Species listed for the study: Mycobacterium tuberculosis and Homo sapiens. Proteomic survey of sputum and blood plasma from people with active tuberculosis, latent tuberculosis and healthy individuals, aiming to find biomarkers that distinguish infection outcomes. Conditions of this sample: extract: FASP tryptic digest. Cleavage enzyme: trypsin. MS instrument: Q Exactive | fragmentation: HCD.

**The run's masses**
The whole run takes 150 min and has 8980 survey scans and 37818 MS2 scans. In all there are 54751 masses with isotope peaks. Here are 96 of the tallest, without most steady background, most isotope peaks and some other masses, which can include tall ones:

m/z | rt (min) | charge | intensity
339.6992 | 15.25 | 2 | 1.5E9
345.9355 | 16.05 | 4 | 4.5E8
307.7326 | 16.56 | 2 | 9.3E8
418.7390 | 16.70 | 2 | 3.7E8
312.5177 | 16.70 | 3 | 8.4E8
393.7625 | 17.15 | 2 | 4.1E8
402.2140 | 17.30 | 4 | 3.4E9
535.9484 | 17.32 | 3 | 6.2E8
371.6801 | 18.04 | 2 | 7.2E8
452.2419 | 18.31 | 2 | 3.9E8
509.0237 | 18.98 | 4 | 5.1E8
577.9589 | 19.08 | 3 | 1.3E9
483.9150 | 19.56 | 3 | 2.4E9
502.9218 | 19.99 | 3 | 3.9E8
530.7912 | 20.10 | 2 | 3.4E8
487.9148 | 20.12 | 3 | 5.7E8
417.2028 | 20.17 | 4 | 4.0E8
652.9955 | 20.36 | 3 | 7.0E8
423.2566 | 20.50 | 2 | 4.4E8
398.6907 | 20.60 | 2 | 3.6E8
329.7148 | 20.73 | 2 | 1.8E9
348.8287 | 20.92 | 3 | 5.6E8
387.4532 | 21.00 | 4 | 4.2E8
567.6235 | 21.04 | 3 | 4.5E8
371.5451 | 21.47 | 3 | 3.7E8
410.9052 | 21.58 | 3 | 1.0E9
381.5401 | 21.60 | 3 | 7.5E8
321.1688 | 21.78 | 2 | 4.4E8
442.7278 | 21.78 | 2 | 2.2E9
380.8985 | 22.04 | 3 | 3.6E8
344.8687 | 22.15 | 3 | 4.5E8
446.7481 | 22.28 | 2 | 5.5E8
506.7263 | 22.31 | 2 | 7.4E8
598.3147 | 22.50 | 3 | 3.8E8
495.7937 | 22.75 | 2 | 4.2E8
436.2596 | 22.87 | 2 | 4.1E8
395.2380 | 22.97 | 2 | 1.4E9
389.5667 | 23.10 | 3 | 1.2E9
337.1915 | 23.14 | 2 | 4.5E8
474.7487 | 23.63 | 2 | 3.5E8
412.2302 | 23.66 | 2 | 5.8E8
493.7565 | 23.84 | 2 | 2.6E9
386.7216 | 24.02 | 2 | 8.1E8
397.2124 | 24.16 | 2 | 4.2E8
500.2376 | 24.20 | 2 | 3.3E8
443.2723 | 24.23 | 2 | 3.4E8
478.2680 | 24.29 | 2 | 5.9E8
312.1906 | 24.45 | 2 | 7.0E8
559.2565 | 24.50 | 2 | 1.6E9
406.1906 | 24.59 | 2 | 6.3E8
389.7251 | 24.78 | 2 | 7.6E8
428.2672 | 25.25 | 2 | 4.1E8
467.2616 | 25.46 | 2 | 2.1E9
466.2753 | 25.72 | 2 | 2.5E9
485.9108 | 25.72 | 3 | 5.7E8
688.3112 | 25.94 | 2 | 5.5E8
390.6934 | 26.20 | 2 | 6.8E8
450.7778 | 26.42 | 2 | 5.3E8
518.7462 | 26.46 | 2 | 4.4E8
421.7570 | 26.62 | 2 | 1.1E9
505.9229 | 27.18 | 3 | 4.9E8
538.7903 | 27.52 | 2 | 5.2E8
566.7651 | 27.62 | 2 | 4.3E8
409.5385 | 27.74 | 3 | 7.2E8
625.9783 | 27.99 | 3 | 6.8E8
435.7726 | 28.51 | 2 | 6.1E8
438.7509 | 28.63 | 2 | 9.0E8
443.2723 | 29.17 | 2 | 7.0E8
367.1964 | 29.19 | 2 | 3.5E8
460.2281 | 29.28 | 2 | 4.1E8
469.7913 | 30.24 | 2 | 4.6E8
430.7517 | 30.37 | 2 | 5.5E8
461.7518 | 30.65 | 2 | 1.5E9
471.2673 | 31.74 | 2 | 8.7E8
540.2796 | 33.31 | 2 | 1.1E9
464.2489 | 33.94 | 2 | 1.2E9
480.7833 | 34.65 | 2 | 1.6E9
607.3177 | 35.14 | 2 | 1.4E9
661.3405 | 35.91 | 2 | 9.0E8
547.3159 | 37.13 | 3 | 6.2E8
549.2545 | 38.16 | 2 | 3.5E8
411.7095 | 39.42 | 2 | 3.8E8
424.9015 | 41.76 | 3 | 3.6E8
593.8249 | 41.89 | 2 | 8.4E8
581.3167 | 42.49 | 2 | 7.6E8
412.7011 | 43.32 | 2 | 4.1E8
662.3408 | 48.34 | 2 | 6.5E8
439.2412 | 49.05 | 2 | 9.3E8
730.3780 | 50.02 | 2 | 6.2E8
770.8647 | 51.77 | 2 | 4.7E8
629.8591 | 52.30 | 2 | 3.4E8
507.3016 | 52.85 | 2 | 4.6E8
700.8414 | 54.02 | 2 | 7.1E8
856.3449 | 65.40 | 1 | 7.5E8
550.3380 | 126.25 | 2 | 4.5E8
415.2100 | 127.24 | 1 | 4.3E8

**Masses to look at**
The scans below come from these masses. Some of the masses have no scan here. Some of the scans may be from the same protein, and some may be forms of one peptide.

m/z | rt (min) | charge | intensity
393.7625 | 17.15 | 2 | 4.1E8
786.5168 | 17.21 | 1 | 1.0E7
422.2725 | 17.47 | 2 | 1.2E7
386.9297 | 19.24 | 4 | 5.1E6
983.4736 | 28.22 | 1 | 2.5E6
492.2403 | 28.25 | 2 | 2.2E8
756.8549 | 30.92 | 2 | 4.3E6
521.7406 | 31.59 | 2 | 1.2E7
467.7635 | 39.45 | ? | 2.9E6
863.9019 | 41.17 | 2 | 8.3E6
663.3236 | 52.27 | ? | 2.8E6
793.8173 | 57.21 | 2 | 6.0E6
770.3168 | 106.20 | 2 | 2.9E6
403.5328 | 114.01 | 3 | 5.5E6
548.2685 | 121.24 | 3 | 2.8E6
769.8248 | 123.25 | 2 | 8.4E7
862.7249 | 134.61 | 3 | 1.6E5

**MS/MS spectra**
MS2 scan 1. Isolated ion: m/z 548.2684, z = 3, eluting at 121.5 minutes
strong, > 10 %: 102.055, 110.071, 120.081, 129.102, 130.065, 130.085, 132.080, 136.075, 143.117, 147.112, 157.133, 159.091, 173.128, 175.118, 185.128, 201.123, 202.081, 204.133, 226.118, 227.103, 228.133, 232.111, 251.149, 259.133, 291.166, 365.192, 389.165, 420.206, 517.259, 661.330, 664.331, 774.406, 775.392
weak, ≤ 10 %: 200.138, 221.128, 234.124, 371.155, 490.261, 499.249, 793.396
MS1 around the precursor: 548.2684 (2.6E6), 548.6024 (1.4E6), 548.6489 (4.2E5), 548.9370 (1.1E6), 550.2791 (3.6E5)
Peak annotations: y1 = 147.11; y3 = 291.17; y4 = 420.21; y5 = 517.26; y5(2+) = 259.13; y6 = 664.33; b2 = 251.15; b3 = 365.19; b7 = 793.40; y1-H2O = 129.10; y1-NH3 = 130.09; y5-H2O = 499.25; internal NL-CO = 200.14; internal NS = 202.08; internal PE = 227.10; internal NL = 228.13; internal PEGS = 371.16; E immonium = 102.06; H immonium = 110.07; F immonium = 120.08; W immonium = 159.09
Peptide call: LHNLNSNWFPEGSK [99%]

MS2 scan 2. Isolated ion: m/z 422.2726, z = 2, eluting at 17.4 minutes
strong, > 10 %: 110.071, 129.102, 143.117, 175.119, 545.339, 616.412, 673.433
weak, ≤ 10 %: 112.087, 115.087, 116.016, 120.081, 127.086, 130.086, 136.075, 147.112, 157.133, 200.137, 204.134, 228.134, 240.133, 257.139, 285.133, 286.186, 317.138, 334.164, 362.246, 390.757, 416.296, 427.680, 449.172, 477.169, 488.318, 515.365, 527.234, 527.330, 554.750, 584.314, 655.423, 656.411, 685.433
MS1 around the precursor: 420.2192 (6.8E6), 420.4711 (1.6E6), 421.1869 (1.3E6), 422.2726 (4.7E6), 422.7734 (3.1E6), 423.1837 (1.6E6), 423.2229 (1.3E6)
Peak annotations: y1 = 147.11; y3 = 416.30; y4 = 515.37; y5 = 616.41; y6 = 673.43; b2 = 228.13; y1-H2O = 129.10; y1-NH3 = 130.09; y2-NH3 = 286.19; y6-H2O = 655.42; y6-NH3 = 656.41; a1 = 143.12; a2 = 200.14; R-NH3 immonium = 112.09
Peptide call: (+57.02)-LGTVIRK [85%]

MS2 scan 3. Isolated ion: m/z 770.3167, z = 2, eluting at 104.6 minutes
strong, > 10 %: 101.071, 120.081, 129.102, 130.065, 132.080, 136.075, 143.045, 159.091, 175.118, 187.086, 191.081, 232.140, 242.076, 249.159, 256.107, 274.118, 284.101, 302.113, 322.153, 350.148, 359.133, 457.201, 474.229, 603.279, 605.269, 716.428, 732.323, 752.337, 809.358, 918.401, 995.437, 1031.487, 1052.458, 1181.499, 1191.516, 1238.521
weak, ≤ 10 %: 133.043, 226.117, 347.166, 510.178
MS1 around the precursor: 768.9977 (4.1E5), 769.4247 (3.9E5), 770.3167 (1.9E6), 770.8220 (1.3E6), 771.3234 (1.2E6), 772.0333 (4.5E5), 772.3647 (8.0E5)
Peak annotations: y1 = 175.12; y4 = 474.23; y5 = 605.27; y6 = 752.34; y7 = 809.36; y8 = 995.44; y9 = 1052.46; y10 = 1181.50; y11 = 1238.52; b2 = 302.11; b3 = 359.13; y4-NH3 = 457.20; b2-H2O = 284.10; a2 = 274.12; F immonium = 120.08; W immonium = 159.09
Peptide call: N(+0.98)WGEGWGFMPSDR [98%]

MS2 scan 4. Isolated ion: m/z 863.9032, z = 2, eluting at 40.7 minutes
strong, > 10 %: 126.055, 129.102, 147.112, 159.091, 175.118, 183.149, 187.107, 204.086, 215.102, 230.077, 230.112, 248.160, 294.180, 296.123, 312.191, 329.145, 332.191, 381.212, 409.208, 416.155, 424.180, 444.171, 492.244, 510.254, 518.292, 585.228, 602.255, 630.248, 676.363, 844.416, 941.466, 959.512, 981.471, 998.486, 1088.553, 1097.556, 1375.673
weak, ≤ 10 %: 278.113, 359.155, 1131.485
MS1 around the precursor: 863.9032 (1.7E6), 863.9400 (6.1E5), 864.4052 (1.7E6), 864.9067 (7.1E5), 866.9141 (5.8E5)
Peak annotations: y1 = 147.11; y2 = 248.16; y5 = 518.29; y8 = 844.42; y9 = 941.47; y10 = 998.49; y11 = 1097.56; b2 = 215.10; b3 = 329.15; b4 = 444.17; b5 = 630.25; y1-H2O = 129.10; a2 = 187.11; a5 = 602.26; internal ND = 230.08; internal NDW = 416.16; internal PPND = 424.18; W immonium = 159.09
Peptide call: DVNDWVGPPNDNGVTK [99%]

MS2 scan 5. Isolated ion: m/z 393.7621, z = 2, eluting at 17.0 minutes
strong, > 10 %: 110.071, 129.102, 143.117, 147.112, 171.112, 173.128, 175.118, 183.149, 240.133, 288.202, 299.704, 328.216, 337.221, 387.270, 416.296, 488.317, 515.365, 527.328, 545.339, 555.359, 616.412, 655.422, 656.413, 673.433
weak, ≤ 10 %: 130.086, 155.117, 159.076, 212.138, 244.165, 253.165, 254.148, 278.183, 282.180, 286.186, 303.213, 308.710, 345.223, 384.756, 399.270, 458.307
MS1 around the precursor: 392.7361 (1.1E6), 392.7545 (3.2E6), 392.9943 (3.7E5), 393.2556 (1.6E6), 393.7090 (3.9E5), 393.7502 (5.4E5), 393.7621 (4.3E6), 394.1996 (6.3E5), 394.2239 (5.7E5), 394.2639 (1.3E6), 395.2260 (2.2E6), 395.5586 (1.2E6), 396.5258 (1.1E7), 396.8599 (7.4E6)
Relative to scan 2, this peptide measures about 57.02 Da lighter. Shared peaks include that scan's y1, y3, y4, y5 and y6. Moved by the same mass: that scan's b2 to 171.11.
Peak annotations: y1 = 147.11; y2 = 303.21; y3 = 416.30; y4 = 515.37; y5 = 616.41; y5(2+) = 308.71; y6 = 673.43; y6(2+) = 337.22; b2 = 171.11; y1-H2O = 129.10; y1-NH3 = 130.09; y2-NH3 = 286.19; y3-NH3 = 399.27; y5-H2O(2+) = 299.70; y6-H2O = 655.42; y6-NH3 = 656.41; y6-H2O(2+) = 328.22; b3-H2O = 254.15; a2 = 143.12; a3 = 244.17; parent-H2O(2+) = 384.76; internal GT = 159.08
Peptide call: LGTVIRK [99%]

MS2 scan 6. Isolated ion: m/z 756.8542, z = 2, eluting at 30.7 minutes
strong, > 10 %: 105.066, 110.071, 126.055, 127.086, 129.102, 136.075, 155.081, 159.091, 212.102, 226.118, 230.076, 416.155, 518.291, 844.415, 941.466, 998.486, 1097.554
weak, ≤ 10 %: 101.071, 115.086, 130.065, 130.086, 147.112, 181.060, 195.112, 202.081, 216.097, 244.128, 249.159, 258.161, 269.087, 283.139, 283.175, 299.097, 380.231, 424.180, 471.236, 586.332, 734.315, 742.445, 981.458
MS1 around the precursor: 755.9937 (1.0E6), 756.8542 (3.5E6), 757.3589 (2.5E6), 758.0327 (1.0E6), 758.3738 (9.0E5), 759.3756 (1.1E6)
Against scan 4, this peptide measures about 214.10 Da lighter. Recurring here: scan 4's y1, y5, y8, y9, y10 and y11. Moved by the same mass: scan 4's b4 to 230.08 (b2 here), b5 to 416.16 (b3 here).
Peak annotations: y1 = 147.11; y5 = 518.29; y8 = 844.42; y9 = 941.47; y9(2+) = 471.24; y10 = 998.49; y11 = 1097.55; b2 = 230.08; b3 = 416.16; y1-H2O = 129.10; y1-NH3 = 130.09; y10-NH3 = 981.46; a2 = 202.08; internal GP-CO = 127.09; internal GP = 155.08; internal PP = 195.11; internal PN = 212.10; internal PPND = 424.18; W immonium = 159.09
Peptide call: NDWVGPPNDNGVTK [99%]

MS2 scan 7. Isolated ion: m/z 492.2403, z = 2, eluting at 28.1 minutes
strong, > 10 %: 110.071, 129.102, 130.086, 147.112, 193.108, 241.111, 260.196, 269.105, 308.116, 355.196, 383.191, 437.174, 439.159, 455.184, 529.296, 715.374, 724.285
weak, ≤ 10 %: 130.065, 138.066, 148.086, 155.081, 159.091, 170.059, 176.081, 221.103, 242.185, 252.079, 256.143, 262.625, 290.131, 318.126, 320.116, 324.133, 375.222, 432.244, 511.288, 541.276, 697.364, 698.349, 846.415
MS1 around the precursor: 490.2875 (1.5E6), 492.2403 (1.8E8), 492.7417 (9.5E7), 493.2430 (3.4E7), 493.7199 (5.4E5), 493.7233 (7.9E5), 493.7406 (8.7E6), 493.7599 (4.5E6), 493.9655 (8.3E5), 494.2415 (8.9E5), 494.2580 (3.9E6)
Peak annotations: y1 = 147.11; y2 = 260.20; y3 = 375.22; y4 = 432.24; y5 = 529.30; y6 = 715.37; y7 = 846.42; b2 = 269.11; b3 = 455.18; b6 = 724.29; y1-H2O = 129.10; y1-NH3 = 130.09; y2-H2O = 242.19; y5-H2O = 511.29; y5-H2O(2+) = 256.14; y6-H2O = 697.36; y6-NH3 = 698.35; b3-H2O = 437.17; a2 = 241.11; internal PG = 155.08; internal MW-CO = 290.13; internal MW = 318.13; internal PGDI = 383.19; H immonium = 110.07; W immonium = 159.09
Peptide call: HMWPGDIK [99%]

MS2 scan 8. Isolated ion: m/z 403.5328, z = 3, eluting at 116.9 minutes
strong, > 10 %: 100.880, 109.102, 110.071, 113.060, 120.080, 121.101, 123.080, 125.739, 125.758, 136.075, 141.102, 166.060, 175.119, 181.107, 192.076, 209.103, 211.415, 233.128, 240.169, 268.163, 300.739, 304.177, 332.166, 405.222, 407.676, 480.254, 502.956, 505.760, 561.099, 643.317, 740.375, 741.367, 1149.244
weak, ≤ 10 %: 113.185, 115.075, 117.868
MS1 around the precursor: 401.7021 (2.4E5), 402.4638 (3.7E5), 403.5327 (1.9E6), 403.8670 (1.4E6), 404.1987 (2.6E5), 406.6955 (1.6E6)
Peak annotations: y1 = 175.12; y4 = 480.25; y5 = 643.32; y6 = 740.38; b3 = 332.17; y3-H2O = 405.22; b3-CH4SO = 268.16; a2 = 233.13; internal AH-CO = 181.11; internal AH = 209.10; H immonium = 110.07; F immonium = 120.08; Y immonium = 136.08
Peptide call: M(+15.99)LAHPYGFTR [99%]

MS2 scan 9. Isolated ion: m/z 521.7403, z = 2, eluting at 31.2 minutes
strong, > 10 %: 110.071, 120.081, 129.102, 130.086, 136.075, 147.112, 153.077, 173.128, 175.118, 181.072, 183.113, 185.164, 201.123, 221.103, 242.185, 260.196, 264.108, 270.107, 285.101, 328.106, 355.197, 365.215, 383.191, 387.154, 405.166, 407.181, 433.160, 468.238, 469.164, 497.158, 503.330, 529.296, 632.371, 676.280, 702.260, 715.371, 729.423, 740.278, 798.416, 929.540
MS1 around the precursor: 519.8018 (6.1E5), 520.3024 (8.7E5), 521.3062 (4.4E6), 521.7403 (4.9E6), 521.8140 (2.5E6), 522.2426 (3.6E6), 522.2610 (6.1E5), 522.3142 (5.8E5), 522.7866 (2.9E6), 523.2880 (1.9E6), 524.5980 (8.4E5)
Compared with scan 7, this peptide measures about 59.00 Da heavier. Shared peaks include scan 7's y1, y2, y5 and y6. Shifted by that mass: scan 7's b2 to 328.11.
Peak annotations: y1 = 147.11; y2 = 260.20; y5 = 529.30; y6 = 715.37; b1 = 181.07; b2 = 328.11; y1-H2O = 129.10; y1-NH3 = 130.09; y2-H2O = 242.19; y7-CH4SO = 798.42; b2-CH4SO = 264.11; a1 = 153.08; internal PGD = 270.11; internal PGDI = 383.19; H immonium = 110.07
Peptide call: (+43.01)-HM(+15.99)WPGDIK [90%]

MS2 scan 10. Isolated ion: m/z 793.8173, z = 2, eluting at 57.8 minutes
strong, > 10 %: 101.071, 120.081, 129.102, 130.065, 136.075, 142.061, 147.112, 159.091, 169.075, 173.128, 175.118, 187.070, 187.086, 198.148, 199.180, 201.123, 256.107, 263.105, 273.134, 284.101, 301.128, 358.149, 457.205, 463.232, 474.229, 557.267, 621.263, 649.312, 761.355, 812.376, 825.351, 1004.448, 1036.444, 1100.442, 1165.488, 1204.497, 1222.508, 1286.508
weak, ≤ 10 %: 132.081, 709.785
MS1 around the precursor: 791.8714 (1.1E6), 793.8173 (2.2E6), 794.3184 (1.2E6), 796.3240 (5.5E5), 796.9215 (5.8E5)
Peak annotations: y1 = 175.12; y4 = 474.23; y5 = 621.26; y7 = 825.35; y9 = 1100.44; y11 = 1286.51; b2 = 301.13; b3 = 358.15; y4-NH3 = 457.21; y5-CH4SO = 557.27; y7-CH4SO = 761.36; y9-CH4SO = 1036.44; y10-CH4SO = 1165.49; y11-CH4SO = 1222.51; b2-NH3 = 284.10; a2 = 273.13; internal GE = 187.07; F immonium = 120.08; W immonium = 159.09
Peptide call: NWGEGW(+31.99)GFM(+15.99)PSDR [90%]

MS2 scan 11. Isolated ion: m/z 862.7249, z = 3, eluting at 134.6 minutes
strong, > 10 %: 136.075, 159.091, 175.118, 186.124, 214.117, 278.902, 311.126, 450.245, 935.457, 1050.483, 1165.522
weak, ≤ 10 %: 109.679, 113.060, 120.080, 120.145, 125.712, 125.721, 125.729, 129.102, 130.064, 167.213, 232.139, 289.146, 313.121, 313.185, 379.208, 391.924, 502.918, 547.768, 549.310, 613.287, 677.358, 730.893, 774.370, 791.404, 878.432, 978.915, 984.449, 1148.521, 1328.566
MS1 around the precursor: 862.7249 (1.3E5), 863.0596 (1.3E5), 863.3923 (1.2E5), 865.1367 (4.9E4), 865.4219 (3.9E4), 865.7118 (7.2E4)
Peak annotations: y1 = 175.12; y2 = 232.14; y3 = 379.21; y4 = 450.25; y5 = 549.31; y6 = 677.36; y7 = 791.40; y8 = 878.43; y9 = 935.46; y10 = 1050.48; y11 = 1165.52; y12 = 1328.57; b2 = 214.12; b3 = 313.19; b6 = 613.29; y7-NH3 = 774.37; y17-NH3(2+) = 978.92; a2 = 186.12; F immonium = 120.08; Y immonium = 136.08; W immonium = 159.09
Peptide call: NVVDGQPFTNWYDN(+0.98)GSNQVAFGR [99%]

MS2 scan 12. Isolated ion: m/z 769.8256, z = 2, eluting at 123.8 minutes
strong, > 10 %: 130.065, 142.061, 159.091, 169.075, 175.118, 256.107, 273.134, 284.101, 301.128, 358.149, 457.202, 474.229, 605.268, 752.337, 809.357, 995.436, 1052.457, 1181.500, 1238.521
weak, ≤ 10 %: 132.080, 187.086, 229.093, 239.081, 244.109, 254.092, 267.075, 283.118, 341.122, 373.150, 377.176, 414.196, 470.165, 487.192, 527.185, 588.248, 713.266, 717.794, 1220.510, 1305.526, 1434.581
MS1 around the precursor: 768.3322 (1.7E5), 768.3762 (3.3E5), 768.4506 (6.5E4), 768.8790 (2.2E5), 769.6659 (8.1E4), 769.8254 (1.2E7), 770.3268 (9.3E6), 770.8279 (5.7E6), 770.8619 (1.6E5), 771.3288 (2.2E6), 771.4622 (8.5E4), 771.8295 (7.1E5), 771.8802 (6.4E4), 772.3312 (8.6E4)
Compared with scan 3, this peptide measures about 0.98 Da lighter. Recurring here: that scan's y4, y5, y6, y7, y8, y9, y10 and y11. Shifted by that mass: that scan's b2 to 301.13, b3 to 358.15.
Peak annotations: y1 = 175.12; y3 = 377.18; y4 = 474.23; y5 = 605.27; y6 = 752.34; y7 = 809.36; y8 = 995.44; y9 = 1052.46; y10 = 1181.50; y11 = 1238.52; b2 = 301.13; b3 = 358.15; b4 = 487.19; y4-NH3 = 457.20; y5-NH3 = 588.25; y11-H2O = 1220.51; b2-H2O = 283.12; b2-NH3 = 284.10; b3-NH3 = 341.12; b4-NH3 = 470.17; b5-NH3 = 527.19; b6-NH3 = 713.27; a2 = 273.13; internal WG = 244.11; internal WGE = 373.15; W immonium = 159.09
Peptide call: NWGEGWGFMPSDR [99%]

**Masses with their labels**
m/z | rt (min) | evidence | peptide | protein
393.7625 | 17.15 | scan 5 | LGTVIRK | AMY1A (or a close relative)
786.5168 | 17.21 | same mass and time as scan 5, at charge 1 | LGTVIRK | AMY1A (or a close relative)
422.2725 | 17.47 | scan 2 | (+57.02)-LGTVIRK | AMY1A (or a close relative)
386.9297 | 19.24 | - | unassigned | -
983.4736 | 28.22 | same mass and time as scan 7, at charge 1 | HMWPGDIK | AMY1A (or a close relative)
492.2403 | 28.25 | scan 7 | HMWPGDIK | AMY1A (or a close relative)
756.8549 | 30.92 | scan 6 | NDWVGPPNDNGVTK | AMY1A
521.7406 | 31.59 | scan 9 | (+43.01)-HM(+15.99)WPGDIK | AMY1A (or a close relative)
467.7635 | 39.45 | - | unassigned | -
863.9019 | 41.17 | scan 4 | DVNDWVGPPNDNGVTK | AMY1A
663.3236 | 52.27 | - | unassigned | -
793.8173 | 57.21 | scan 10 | NWGEGW(+31.99)GFM(+15.99)PSDR | AMY1A (or a close relative)
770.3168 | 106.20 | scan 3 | N(+0.98)WGEGWGFMPSDR | AMY1A (or a close relative)
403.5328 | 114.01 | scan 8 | M(+15.99)LAHPYGFTR | AMY1A (or a close relative)
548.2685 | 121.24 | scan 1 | LHNLNSNWFPEGSK | AMY1A
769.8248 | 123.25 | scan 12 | NWGEGWGFMPSDR | AMY1A (or a close relative)
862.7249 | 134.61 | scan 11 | NVVDGQPFTNWYDN(+0.98)GSNQVAFGR | AMY1A (or a close relative)

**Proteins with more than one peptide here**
- Scans 1, 2, 3, 4, 5, 6, 7, 8, 9, 10, 11 and 12: 8 peptides of Alpha-amylase 1A (AMY1A, P0DUB6). These scans cover residues 216-223, 229-242, 277-283, 294-306, 343-352, 368-383 and 414-436 of its 511 residues. 5 of the peptides could also come from a close relative.